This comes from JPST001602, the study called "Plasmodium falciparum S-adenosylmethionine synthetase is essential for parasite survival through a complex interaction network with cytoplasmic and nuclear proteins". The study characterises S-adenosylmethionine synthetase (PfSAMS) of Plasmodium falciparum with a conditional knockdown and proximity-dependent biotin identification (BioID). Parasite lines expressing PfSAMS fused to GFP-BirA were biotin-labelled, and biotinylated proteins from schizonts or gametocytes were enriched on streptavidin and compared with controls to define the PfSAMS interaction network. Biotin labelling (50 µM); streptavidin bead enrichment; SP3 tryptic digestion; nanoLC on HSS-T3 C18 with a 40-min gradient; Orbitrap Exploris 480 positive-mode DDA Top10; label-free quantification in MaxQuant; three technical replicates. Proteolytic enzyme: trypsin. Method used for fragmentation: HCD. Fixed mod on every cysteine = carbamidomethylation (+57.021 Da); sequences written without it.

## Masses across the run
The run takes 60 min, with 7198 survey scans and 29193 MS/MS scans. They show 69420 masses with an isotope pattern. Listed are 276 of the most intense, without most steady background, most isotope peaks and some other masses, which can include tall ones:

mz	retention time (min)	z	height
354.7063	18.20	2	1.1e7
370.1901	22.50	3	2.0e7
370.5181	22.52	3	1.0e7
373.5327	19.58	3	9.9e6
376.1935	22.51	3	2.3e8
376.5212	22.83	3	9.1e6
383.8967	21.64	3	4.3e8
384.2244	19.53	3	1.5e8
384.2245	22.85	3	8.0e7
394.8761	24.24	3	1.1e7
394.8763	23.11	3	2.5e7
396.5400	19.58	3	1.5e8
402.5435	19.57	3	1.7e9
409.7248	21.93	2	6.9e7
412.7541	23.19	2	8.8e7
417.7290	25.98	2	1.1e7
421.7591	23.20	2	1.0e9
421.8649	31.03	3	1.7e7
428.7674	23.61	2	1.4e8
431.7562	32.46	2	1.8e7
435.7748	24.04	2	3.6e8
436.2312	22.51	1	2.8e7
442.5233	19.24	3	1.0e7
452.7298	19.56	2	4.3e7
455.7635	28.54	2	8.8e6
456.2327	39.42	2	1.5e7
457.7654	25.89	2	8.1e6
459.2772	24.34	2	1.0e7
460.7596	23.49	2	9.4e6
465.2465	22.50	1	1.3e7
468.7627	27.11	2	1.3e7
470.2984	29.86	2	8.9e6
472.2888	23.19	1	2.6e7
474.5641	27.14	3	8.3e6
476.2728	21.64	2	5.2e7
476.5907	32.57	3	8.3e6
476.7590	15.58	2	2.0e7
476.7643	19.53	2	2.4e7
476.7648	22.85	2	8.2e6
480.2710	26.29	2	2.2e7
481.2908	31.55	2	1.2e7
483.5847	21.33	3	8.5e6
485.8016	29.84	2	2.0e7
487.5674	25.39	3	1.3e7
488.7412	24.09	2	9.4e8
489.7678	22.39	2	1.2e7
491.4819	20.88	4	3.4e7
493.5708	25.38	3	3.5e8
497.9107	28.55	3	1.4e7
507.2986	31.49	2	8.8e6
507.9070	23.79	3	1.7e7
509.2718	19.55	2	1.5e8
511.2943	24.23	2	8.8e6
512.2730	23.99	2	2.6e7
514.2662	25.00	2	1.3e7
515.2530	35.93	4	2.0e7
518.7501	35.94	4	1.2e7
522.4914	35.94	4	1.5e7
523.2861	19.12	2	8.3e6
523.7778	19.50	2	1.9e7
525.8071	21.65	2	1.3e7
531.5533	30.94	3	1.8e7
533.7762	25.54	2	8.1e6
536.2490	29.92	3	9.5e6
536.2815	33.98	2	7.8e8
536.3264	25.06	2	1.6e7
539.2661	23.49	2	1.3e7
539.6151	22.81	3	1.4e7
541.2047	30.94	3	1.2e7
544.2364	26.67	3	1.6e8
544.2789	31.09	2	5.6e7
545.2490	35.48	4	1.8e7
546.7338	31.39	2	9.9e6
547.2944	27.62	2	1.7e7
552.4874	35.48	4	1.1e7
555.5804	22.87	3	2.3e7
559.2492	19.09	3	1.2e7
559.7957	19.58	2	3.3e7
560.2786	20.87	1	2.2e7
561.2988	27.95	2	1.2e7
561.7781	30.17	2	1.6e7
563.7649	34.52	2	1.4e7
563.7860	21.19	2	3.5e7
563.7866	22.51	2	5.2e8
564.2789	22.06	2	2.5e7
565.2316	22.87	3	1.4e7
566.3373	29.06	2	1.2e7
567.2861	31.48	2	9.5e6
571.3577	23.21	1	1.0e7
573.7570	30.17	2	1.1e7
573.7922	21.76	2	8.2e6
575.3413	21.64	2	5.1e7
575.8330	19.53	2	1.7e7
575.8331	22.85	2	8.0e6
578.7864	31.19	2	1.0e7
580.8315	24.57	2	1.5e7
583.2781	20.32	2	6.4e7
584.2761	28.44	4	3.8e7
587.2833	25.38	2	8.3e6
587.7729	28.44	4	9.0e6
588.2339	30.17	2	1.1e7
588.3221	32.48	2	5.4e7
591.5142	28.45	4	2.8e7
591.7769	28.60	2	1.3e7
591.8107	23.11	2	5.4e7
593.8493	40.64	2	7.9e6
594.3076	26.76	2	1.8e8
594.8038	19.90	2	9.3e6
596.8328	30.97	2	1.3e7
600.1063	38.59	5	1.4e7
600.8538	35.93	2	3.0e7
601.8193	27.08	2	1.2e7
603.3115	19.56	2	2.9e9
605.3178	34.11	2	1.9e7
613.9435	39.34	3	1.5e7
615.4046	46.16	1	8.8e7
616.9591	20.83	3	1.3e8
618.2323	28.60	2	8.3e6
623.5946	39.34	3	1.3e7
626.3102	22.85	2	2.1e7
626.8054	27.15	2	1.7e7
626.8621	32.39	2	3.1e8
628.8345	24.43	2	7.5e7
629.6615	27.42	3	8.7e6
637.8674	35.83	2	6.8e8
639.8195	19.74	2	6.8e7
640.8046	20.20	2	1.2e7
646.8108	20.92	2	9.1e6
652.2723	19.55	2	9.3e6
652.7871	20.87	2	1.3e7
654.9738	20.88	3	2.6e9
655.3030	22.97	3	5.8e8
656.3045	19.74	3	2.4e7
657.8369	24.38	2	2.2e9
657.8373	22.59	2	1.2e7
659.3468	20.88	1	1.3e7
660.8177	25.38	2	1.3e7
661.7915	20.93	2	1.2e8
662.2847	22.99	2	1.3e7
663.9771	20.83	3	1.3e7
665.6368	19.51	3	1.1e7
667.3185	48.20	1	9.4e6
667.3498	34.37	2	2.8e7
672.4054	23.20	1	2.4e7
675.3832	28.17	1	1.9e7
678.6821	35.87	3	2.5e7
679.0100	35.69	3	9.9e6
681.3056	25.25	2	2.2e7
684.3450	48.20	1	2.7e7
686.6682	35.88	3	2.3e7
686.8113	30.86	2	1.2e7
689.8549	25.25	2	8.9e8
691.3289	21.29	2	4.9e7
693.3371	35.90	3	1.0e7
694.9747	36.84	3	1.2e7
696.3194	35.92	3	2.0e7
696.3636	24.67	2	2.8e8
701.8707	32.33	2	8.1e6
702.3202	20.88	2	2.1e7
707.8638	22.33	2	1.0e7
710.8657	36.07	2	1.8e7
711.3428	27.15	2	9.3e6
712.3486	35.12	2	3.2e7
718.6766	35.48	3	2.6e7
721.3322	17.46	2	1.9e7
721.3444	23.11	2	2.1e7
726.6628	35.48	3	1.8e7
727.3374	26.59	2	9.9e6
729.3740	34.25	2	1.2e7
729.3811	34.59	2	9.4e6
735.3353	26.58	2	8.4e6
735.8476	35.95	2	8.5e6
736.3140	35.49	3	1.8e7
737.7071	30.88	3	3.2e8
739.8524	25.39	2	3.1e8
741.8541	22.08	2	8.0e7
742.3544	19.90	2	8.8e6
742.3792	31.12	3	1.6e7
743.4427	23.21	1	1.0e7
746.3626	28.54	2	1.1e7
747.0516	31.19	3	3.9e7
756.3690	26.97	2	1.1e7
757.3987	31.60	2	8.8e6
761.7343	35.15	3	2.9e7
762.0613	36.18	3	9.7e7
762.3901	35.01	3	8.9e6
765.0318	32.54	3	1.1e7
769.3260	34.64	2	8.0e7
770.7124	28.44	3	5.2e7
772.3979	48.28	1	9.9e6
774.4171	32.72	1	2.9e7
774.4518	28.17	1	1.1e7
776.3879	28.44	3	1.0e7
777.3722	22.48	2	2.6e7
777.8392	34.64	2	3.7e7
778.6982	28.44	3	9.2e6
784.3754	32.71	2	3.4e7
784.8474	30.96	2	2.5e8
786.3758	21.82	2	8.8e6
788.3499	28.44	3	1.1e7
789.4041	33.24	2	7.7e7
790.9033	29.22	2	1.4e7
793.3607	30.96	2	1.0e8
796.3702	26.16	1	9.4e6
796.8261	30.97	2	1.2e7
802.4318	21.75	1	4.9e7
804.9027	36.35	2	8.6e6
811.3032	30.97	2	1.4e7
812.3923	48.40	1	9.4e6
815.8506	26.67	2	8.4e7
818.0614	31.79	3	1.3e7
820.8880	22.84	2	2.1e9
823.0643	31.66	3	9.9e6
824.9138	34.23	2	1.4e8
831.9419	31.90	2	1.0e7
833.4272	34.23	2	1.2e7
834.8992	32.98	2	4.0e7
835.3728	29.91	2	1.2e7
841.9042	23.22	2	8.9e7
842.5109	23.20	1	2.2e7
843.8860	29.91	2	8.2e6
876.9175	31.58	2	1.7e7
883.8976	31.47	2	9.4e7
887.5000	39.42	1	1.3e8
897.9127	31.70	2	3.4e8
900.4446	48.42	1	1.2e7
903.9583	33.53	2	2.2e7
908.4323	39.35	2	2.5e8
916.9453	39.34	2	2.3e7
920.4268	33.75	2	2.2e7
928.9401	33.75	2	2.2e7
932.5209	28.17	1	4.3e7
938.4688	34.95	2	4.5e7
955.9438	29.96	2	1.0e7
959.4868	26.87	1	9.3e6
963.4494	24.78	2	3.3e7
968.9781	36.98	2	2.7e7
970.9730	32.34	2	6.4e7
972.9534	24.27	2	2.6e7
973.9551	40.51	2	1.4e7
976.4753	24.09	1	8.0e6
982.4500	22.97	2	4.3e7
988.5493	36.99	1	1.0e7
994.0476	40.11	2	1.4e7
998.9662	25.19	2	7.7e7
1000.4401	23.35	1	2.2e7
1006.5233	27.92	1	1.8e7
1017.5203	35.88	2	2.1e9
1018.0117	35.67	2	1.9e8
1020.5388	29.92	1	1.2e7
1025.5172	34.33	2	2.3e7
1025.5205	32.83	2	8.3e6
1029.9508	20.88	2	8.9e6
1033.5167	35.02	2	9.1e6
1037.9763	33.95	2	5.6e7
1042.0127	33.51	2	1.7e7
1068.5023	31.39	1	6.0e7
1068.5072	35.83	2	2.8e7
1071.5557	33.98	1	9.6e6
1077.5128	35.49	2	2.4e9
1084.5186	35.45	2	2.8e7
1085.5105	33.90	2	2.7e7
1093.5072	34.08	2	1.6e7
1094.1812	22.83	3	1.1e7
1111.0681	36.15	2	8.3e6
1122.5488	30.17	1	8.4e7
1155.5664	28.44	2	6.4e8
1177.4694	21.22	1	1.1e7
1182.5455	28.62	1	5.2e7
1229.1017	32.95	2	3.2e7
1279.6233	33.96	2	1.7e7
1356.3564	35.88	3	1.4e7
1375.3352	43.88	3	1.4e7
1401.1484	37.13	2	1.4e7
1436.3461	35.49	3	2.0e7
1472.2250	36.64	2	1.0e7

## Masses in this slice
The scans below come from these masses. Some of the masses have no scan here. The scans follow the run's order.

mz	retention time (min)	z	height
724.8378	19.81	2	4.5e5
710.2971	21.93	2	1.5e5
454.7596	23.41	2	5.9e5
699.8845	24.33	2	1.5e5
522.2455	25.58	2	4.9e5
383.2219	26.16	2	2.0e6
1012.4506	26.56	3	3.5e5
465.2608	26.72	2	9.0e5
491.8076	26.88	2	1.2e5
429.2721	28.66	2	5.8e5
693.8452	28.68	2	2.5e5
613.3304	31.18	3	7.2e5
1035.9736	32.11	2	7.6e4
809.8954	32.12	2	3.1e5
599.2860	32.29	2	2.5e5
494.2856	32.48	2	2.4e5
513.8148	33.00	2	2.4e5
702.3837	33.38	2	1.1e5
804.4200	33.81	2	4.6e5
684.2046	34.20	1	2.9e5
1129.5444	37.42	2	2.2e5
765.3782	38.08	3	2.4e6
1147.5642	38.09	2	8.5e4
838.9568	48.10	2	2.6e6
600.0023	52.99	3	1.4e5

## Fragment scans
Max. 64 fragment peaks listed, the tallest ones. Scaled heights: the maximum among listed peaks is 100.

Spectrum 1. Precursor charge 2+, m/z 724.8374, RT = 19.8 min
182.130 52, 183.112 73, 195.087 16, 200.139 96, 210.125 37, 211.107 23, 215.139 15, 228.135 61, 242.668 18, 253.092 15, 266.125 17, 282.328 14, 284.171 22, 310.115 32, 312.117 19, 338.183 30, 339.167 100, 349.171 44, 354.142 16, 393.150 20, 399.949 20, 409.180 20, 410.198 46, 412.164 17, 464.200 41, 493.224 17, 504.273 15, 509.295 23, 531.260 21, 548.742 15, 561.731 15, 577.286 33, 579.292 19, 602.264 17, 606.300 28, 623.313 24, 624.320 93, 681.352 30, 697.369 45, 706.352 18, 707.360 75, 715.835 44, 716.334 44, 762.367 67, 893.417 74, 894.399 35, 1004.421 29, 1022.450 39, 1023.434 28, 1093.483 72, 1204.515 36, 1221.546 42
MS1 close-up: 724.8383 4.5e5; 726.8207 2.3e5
Possible identities: {"QVQAEMGQIDSDK": "near certain, 99%"}
Peak annotations: {"b3-17": 339.167, "a2": 200.139, "y8": 893.417, "y10": 1093.483, "y7": 762.367, "b2": 228.135, "p-17(2+)": 716.334, "p-18(2+)": 715.835, "y3": 349.171, "y11": 1221.546, "y4": 464.200, "y9": 1022.450, "b2-18": 210.125, "y11-17": 1204.515, "y5": 577.286, "b3-18": 338.183, "b2-17": 211.107, "y11-18(2+)": 602.264}

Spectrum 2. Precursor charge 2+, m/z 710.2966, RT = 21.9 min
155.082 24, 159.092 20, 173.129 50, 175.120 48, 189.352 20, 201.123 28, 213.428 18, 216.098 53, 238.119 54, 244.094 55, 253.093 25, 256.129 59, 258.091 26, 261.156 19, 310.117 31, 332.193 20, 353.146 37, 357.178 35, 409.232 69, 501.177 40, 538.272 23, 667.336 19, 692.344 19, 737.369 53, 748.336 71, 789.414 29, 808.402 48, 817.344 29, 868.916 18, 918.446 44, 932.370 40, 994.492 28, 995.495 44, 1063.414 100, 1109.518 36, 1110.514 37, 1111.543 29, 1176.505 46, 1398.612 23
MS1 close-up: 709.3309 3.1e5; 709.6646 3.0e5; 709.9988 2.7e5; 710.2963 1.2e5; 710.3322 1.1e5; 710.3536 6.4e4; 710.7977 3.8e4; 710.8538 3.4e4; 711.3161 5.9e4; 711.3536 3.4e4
Possible identities: {"NEIMDDNYYSR": "near certain, 99%"}
Peak annotations: {"y8": 1063.414, "b2": 244.094, "a2": 216.098, "y1": 175.120, "y9": 1176.505, "y7": 932.370, "b3": 357.178, "y6": 817.344}
Probable co-eluting peptide: ATTVTGTPCQDWAAQEPHR (3+, m/z 709.33): y3 409.232, y4 538.272, y6 737.369, y7 808.402, y8 994.492, y9 1109.518

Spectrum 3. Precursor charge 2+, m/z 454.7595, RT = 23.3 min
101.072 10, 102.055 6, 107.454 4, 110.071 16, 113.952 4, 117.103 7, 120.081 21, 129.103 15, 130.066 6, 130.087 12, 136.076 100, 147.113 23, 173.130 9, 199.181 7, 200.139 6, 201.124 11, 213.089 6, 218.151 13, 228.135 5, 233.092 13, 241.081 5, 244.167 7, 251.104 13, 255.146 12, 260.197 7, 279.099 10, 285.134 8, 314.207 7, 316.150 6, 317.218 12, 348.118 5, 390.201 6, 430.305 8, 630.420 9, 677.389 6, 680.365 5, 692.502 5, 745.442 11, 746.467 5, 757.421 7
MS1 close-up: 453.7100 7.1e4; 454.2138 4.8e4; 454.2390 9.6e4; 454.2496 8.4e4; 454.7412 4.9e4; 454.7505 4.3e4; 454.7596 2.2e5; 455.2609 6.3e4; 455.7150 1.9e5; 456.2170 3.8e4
Possible identities: {"YDSIIVAK": "near certain, 99%"}
Peak annotations: {"imm. Y": 136.076, "y1": 147.113, "y1-18": 129.103, "a2": 251.104, "y2": 218.151, "y3": 317.218, "y1-17": 130.087, "y7": 745.442, "y2-17": 201.124, "b2": 279.099, "y6": 630.420, "y4": 430.305, "SII internal": 314.207, "DSI internal": 316.150, "y2-18": 200.139, "b3-18": 348.118}

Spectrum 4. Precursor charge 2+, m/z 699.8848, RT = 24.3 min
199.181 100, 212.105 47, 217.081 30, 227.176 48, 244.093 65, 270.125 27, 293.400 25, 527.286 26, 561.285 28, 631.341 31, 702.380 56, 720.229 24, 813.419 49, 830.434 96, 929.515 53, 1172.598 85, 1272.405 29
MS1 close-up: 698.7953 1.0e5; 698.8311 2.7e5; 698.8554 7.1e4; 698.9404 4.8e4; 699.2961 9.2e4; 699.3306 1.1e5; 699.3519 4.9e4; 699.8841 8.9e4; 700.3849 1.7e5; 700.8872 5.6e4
Possible identities: {"LLDQVQANQLEK": "very likely, 90%"}
Peak annotations: {"a2": 199.181, "y7": 830.434, "y10": 1172.598, "DQ internal": 244.093, "y6": 702.380, "y8": 929.515, "y7-17": 813.419, "b2": 227.176, "y5": 631.341}

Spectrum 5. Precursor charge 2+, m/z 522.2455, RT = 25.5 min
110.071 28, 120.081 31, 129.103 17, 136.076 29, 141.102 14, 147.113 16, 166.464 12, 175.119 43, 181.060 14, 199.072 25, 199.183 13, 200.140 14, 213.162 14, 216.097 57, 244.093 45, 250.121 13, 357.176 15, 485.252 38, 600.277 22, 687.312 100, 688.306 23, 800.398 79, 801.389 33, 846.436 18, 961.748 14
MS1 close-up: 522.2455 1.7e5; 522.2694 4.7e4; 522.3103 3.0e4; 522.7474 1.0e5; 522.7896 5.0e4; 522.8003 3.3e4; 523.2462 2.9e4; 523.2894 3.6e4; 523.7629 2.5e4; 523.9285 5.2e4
Possible identities: {"NELSDFYR": "near certain, 99%"}
Peak annotations: {"y5": 687.312, "y6": 800.398, "a2": 216.097, "b2": 244.093, "y1": 175.119, "y3": 485.252, "imm. F": 120.081, "imm. Y": 136.076, "b6-18": 688.306, "y4": 600.277, "b3": 357.176}

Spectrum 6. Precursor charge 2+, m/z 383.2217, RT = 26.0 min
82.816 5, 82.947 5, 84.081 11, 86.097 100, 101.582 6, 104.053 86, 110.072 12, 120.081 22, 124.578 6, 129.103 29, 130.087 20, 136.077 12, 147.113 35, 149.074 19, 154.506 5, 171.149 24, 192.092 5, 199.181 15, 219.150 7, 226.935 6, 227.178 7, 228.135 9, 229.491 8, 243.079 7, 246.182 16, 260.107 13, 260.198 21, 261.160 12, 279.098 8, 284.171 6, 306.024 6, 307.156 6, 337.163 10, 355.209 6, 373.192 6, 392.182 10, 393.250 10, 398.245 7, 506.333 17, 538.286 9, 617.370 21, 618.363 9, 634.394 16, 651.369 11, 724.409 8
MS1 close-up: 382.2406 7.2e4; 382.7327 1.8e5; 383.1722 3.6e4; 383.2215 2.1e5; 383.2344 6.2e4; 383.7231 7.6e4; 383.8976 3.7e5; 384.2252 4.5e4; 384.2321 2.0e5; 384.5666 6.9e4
Possible identities: unknown

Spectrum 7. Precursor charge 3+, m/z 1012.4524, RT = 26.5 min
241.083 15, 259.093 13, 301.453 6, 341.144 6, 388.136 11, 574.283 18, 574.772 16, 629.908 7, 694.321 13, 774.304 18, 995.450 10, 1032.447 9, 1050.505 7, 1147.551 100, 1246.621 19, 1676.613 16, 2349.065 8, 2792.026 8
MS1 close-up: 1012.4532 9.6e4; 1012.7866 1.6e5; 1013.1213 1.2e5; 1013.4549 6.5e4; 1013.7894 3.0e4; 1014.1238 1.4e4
Possible identities: {"EKEEEQEEEEEEEIVPENLTTEESK": "very likely, 90%"}
Peak annotations: {"y10": 1147.551, "y11": 1246.621, "b12(2+)": 774.304, "y10(2+)": 574.283, "b13": 1676.613, "EE-18 internal": 241.083, "y6": 694.321, "EE internal": 259.093, "EEE internal": 388.136, "y9": 1050.505, "PEN internal": 341.144}

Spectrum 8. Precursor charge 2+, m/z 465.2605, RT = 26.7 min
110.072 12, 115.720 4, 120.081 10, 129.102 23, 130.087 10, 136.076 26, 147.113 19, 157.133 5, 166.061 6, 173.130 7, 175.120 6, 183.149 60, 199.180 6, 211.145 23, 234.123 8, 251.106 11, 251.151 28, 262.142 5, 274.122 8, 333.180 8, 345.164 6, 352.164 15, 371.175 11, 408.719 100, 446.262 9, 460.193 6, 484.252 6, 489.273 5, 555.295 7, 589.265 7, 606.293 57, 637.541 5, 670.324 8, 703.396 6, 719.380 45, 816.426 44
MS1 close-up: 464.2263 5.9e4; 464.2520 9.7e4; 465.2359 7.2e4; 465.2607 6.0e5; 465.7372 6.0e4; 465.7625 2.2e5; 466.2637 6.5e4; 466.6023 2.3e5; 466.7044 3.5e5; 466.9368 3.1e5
Possible identities: {"LPICLADK": "near certain, 99%"}
Peak annotations: {"y7(2+)": 408.719, "a2": 183.149, "y5": 606.293, "y6": 719.380, "y7": 816.426, "b2": 211.145, "y1-18": 129.102, "y1": 147.113, "PIC internal": 371.175, "y1-17": 130.087, "y4": 446.262, "PICLAD internal": 670.324, "IC internal": 274.122, "y3": 333.180, "y5-17": 589.265, "PICLA internal": 555.295, "b4": 484.252, "y2": 262.142}

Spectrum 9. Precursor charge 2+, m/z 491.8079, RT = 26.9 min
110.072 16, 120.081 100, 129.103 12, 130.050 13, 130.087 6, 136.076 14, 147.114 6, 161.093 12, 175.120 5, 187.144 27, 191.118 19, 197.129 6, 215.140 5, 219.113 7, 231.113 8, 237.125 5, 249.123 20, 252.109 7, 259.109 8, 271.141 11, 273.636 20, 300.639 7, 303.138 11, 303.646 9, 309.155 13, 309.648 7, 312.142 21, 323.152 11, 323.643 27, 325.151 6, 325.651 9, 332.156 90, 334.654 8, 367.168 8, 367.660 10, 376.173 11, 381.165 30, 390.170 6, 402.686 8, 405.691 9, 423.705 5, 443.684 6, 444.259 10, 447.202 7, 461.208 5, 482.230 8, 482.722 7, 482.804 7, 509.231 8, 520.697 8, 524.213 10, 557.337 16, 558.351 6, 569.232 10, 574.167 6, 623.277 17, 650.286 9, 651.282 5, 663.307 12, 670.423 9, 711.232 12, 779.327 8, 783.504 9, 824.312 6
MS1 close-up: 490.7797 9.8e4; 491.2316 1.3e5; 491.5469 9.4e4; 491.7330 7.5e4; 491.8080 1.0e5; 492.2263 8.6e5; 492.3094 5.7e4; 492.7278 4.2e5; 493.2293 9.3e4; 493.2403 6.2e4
Possible identities: {"QALILAPTR": "very likely, 85%"}
Peak annotations: {"y5": 557.337, "y4": 444.259, "y7": 783.504, "y6": 670.423, "p-18(2+)": 482.804, "y1": 175.120}

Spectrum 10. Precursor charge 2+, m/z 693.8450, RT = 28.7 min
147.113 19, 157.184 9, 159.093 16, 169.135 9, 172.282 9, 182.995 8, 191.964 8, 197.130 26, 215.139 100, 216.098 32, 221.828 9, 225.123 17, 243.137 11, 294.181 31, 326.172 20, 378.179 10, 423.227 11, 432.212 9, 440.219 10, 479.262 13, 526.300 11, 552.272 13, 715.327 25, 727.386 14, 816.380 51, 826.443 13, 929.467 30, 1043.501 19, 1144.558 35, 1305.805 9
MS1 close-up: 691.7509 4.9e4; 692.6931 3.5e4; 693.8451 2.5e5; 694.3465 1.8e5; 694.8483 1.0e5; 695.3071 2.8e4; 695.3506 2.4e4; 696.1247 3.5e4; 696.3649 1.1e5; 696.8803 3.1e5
Possible identities: {"EITNLTYEEFK": "near certain, 99%"}
Peak annotations: {"a2": 215.139, "y6": 816.380, "y9": 1144.558, "TN internal": 216.098, "y2": 294.181, "y7": 929.467, "y5": 715.327, "b3-18": 326.172, "y8": 1043.501, "y1": 147.113, "b2-18": 225.123, "y4": 552.272, "b2": 243.137, "y3": 423.227, "b4-18": 440.219}

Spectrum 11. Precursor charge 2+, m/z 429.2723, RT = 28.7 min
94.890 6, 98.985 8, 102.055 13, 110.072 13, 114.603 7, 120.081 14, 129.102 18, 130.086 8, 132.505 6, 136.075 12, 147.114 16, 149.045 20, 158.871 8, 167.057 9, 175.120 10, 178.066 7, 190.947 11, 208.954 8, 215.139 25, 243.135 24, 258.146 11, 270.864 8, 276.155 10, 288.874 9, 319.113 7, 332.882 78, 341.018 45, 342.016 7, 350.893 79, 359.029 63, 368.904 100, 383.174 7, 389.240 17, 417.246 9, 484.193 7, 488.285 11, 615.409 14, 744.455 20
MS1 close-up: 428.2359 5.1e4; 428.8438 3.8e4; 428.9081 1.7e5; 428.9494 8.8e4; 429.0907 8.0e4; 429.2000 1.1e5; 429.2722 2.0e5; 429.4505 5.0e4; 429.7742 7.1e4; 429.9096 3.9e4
Possible identities: {"IEIILEK": "likely, 80%"}
Peak annotations: {"a2": 215.139, "b2": 243.135, "y6": 744.455, "y1-18": 129.102, "y3": 389.240, "y1": 147.114, "y5": 615.409, "imm. E": 102.055, "y2-18": 258.146, "y2": 276.155, "y1-17": 130.086}

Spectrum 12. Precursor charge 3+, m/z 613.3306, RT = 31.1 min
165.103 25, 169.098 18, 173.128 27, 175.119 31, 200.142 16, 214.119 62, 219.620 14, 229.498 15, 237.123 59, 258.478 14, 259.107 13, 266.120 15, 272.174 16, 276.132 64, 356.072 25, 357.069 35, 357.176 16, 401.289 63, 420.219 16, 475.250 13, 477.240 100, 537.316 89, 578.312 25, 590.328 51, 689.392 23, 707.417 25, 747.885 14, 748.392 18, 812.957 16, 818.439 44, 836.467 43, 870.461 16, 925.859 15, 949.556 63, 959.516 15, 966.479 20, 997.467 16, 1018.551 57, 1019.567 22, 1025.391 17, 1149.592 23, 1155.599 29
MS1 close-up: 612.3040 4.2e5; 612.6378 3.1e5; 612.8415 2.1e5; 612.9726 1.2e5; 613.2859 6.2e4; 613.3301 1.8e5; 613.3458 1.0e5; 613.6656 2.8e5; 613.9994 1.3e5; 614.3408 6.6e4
Possible identities: {"VNIQDIHSIEVLGGSTR": "near certain, 99%"}
Peak annotations: {"y5": 477.240, "b2": 214.119, "y10": 1018.551, "y6": 590.328, "y8": 818.439, "y1": 175.119, "y11": 1155.599, "y11(2+)": 578.312, "y7": 689.392, "b10": 1149.592, "y14-17(2+)+i": 748.392, "IQD internal": 357.176, "y4": 420.219, "y14-17(2+)": 747.885}

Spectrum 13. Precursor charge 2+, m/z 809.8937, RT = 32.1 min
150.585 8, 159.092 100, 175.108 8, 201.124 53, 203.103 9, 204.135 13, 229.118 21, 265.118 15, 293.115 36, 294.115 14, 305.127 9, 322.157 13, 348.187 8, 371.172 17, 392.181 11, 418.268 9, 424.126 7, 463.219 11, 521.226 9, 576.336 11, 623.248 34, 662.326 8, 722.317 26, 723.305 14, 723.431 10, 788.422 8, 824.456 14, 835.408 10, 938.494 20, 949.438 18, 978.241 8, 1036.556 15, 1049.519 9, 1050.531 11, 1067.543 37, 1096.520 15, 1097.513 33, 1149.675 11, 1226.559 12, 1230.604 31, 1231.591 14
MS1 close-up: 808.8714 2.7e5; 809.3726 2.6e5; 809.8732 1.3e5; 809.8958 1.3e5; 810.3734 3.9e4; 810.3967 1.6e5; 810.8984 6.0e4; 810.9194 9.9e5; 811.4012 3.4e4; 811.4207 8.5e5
Possible identities: {"TTWYENTFGTTLGK": "near certain, 99%"}
Peak annotations: {"imm. W": 159.092, "y10": 1067.543, "y11": 1230.604, "y9": 938.494, "b3-18": 371.172, "y8": 824.456, "y2": 204.135, "y6": 576.336, "y10-18+i": 1050.531, "y4": 418.268, "y10-18": 1049.519, "b2": 203.103, "a2": 175.108}

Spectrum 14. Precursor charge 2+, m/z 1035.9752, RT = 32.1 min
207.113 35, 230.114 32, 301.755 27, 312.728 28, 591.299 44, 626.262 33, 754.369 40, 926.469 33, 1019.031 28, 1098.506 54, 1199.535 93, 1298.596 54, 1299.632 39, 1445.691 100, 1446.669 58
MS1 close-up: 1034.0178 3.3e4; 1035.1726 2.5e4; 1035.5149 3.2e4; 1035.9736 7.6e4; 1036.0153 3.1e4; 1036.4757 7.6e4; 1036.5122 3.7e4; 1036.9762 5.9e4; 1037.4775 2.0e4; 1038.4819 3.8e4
Possible identities: {"SFNNYFVTNTEYEDSLK": "very likely, 90%"}
Peak annotations: {"y12": 1445.691, "y10": 1199.535, "y9": 1098.506, "y5": 591.299, "y6": 754.369, "a2": 207.113, "b5": 626.262}

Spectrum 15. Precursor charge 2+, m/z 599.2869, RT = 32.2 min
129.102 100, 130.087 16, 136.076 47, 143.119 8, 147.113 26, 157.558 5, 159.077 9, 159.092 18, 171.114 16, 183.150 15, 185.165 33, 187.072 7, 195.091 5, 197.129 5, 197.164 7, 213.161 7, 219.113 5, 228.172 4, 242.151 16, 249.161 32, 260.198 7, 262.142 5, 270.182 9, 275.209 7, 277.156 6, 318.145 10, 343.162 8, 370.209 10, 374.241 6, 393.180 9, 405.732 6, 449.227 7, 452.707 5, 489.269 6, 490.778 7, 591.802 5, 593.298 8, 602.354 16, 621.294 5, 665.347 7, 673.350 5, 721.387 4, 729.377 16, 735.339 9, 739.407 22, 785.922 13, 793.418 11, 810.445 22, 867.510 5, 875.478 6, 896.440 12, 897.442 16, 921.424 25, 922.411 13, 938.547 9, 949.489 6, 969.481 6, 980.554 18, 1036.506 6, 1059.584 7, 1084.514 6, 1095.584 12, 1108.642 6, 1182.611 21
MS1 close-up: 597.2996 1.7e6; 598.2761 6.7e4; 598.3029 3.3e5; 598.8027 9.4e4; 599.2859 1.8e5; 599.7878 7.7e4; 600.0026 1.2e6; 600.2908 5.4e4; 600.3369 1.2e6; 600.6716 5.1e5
Possible identities: {"YIWNEVMDK": "near certain, 99%"}
Peak annotations: {"y1-18": 129.102, "imm. Y": 136.076, "a2": 249.161, "y1": 147.113, "y7": 921.424, "imm. W": 159.092, "y1-17": 130.087, "y6": 735.339, "y3": 393.180, "NEV internal": 343.162, "b2": 277.156, "y2": 262.142, "y5": 621.294}

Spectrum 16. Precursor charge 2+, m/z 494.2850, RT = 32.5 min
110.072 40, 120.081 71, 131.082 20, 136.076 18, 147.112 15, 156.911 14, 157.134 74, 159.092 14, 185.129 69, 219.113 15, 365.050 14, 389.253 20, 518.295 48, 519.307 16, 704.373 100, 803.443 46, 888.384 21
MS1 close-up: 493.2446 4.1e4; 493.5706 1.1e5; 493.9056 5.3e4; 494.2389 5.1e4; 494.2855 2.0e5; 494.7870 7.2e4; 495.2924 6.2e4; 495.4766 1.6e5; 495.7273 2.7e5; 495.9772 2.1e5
Possible identities: {"ALVWELTR": "near certain, 99%"}
Peak annotations: {"y5": 704.373, "a2": 157.134, "b2": 185.129, "y4": 518.295, "y6": 803.443, "y3": 389.253, "imm. W": 159.092}

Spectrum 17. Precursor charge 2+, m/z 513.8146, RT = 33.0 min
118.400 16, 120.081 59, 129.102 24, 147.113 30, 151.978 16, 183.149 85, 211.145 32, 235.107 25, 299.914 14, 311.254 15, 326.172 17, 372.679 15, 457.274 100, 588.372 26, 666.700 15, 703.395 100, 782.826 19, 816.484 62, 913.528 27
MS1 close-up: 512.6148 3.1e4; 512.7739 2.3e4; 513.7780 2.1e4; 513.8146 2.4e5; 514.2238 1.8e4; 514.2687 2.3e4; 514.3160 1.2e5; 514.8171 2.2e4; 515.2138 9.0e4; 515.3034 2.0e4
Possible identities: {"IPIN(deam)KALEK": "near certain, 98%"}
Peak annotations: {"y6": 703.395, "y8(2+)": 457.274, "a2": 183.149, "y7": 816.484, "b2": 211.145, "y1": 147.113, "y8": 913.528, "y5": 588.372, "y1-18": 129.102, "PIN(deam) internal": 326.172}

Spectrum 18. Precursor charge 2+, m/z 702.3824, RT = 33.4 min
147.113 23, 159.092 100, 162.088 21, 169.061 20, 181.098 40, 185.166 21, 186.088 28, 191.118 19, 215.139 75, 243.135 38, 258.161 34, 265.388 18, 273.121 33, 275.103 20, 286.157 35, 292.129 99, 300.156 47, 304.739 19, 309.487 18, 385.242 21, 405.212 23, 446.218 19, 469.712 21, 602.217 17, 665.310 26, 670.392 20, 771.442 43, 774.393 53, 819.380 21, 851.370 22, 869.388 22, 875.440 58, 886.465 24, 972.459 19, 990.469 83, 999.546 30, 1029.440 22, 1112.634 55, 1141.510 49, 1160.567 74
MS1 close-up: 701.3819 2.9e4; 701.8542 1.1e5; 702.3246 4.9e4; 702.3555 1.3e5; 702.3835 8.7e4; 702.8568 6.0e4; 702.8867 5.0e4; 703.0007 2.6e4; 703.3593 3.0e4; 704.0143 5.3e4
Possible identities: {"YQIIDTPGLLDR": "very likely, 90%"}
Peak annotations: {"b2": 292.129, "y10": 1112.634, "y7": 771.442, "y2-17": 273.121, "y9": 999.546, "y8": 886.465, "b3": 405.212, "y6": 670.392, "b2-17": 275.103}

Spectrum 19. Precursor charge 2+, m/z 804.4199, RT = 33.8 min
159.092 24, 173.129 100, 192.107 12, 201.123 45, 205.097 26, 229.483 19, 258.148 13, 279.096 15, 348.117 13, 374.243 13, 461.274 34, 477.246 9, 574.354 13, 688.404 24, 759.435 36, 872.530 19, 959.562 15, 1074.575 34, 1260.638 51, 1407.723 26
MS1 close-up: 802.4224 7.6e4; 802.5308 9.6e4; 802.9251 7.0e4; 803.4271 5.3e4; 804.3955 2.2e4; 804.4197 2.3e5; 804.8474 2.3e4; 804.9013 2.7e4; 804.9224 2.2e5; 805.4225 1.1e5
Possible identities: {"SIFGEDSLANLSVQK": "near certain, 99%"}
Peak annotations: {"a2": 173.129, "y12": 1260.638, "b2": 201.123, "y7": 759.435, "y4": 461.274, "y10": 1074.575, "FG internal": 205.097, "y13": 1407.723, "y6": 688.404, "y8": 872.530, "y9": 959.562, "y2-17": 258.148, "y3": 374.243, "y5": 574.354}

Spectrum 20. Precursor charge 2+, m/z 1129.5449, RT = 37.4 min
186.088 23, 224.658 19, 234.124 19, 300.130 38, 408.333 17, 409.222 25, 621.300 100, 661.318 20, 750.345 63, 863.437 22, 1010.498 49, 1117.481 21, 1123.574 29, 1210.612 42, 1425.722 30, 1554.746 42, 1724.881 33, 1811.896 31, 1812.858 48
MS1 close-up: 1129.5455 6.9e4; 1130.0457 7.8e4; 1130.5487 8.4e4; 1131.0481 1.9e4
Possible identities: {"GQNFSGIESQSLFIEPDFSR": "near certain, 99%"}
Peak annotations: {"y5": 621.300, "y6": 750.345, "y8": 1010.498, "y10": 1210.612, "y13": 1554.746, "b3": 300.130, "y16": 1811.896, "y12": 1425.722, "y9": 1123.574, "y3": 409.222, "b2": 186.088, "y7": 863.437, "b11-18": 1117.481, "y11-17(2+)": 661.318}

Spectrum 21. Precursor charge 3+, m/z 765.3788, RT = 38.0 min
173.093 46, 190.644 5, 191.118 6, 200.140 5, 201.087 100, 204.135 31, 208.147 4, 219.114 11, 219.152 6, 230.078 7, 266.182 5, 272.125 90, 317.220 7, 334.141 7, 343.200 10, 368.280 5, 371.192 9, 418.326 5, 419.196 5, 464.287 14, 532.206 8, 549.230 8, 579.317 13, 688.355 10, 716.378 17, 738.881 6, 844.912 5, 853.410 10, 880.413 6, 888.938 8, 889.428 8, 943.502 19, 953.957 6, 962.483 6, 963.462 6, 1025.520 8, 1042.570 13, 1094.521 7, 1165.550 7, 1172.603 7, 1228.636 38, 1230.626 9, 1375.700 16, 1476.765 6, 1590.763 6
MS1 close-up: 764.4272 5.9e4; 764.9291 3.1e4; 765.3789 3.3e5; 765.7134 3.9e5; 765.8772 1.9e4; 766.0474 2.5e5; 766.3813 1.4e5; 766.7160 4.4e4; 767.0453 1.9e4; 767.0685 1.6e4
Possible identities: {"AEAVFADNTFGEVNLHDFIGK": "near certain, 99%"}
Peak annotations: {"b2": 201.087, "b3": 272.125, "a2": 173.093, "y11": 1228.636, "y2": 204.135, "y8": 943.502, "y6": 716.378, "y12": 1375.700, "y4": 464.287, "y5": 579.317, "y9": 1042.570, "FA internal": 219.114, "y15(2+)": 853.410, "y12(2+)": 688.355, "a4": 343.200, "b4": 371.192, "y16(2+)": 888.938, "y3": 317.220, "FAD internal": 334.141, "DN internal": 230.078, "y16-17(2+)": 880.413, "y13(2+)": 738.881, "y13": 1476.765, "FA-28 internal": 191.118, "y17-17(2+)": 953.957, "y15-17(2+)": 844.912}

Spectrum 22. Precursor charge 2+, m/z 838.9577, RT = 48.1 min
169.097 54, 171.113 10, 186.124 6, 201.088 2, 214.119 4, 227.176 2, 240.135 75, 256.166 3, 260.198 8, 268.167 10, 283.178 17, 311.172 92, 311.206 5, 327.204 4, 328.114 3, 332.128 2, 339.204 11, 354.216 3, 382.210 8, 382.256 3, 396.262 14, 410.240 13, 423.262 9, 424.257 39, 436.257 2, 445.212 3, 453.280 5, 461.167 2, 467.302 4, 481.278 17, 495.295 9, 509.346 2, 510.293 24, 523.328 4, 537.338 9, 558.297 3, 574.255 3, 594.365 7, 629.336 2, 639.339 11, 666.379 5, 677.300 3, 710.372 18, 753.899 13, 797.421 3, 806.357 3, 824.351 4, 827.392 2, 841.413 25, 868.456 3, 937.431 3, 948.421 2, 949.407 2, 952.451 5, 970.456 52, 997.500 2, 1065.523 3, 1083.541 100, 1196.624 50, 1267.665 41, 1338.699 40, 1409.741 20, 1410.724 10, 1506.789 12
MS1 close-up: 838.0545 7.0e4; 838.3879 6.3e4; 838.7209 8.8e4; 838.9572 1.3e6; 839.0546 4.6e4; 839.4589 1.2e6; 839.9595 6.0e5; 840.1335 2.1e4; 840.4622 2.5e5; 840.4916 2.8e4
Possible identities: {"VAPAAAIIEMAESYLK": "near certain, 99%"}
Peak annotations: {"y9": 1083.541, "APAA internal": 311.172, "APA internal": 240.135, "AP internal": 169.097, "y8": 970.456, "y10": 1196.624, "y11": 1267.665, "y12": 1338.699, "PAAAI internal": 424.257, "y7": 841.413, "y4": 510.293, "y13": 1409.741, "y6": 710.372, "b6": 481.278, "y14(2+)": 753.899, "b5": 410.240, "y14": 1506.789, "y5": 639.339, "b4": 339.204, "b3": 268.167, "b2": 171.113, "PAAAII internal": 537.338, "y3": 423.262, "y2": 260.198, "b7": 594.365, "a4": 311.206, "a6": 453.280, "y8-18": 952.451, "AAA internal": 214.119, "AAAI internal": 327.204, "AAI internal": 256.166, "IEMA internal": 445.212, "y9-18": 1065.523, "EMA internal": 332.128, "AE internal": 201.088, "II internal": 227.176}

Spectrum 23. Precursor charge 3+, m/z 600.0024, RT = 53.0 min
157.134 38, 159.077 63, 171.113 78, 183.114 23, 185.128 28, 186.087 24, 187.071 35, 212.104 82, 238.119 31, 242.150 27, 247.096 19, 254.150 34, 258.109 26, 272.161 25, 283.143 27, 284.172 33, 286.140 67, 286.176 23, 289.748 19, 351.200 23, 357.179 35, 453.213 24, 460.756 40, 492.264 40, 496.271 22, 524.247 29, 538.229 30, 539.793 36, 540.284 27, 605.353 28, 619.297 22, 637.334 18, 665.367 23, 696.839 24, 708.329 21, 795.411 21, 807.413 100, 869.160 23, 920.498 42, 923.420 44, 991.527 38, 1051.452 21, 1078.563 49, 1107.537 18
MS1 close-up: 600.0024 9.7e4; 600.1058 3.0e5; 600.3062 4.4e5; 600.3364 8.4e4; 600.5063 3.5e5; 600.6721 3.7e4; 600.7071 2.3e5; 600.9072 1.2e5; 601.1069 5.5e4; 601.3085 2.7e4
Possible identities: no confident match
A peptide near this m/z would explain some peaks: VADALTNAVAHVDDMPNALSALSDLHAHK (5+, m/z 600.11): b2 171.113, y2 284.172, b3 286.140, b4 357.179, y4 492.264, y5 605.353, y7 807.413, y8 920.498, y9 991.527, y10 1078.563

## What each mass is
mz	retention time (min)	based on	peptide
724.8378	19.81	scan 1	QVQAEMGQIDSDK
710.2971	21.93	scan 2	NEIMDDNYYSR
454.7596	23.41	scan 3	YDSIIVAK
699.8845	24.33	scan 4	LLDQVQANQLEK
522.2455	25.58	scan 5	NELSDFYR
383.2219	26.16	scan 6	unlabelled
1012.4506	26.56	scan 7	EKEEEQEEEEEEEIVPENLTTEESK
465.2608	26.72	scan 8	LPICLADK
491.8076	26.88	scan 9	QALILAPTR
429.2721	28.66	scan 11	IEIILEK (uncertain)
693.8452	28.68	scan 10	EITNLTYEEFK
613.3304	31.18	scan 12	VNIQDIHSIEVLGGSTR
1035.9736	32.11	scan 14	SFNNYFVTNTEYEDSLK
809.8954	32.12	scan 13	TTWYENTFGTTLGK
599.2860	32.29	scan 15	YIWNEVMDK
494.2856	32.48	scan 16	ALVWELTR
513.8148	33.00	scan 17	IPIN(deam)KALEK
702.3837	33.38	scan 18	YQIIDTPGLLDR
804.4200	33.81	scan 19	SIFGEDSLANLSVQK
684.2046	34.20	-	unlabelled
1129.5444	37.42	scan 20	GQNFSGIESQSLFIEPDFSR
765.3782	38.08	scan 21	AEAVFADNTFGEVNLHDFIGK
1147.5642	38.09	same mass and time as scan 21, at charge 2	AEAVFADNTFGEVNLHDFIGK
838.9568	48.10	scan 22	VAPAAAIIEMAESYLK
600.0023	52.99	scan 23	unlabelled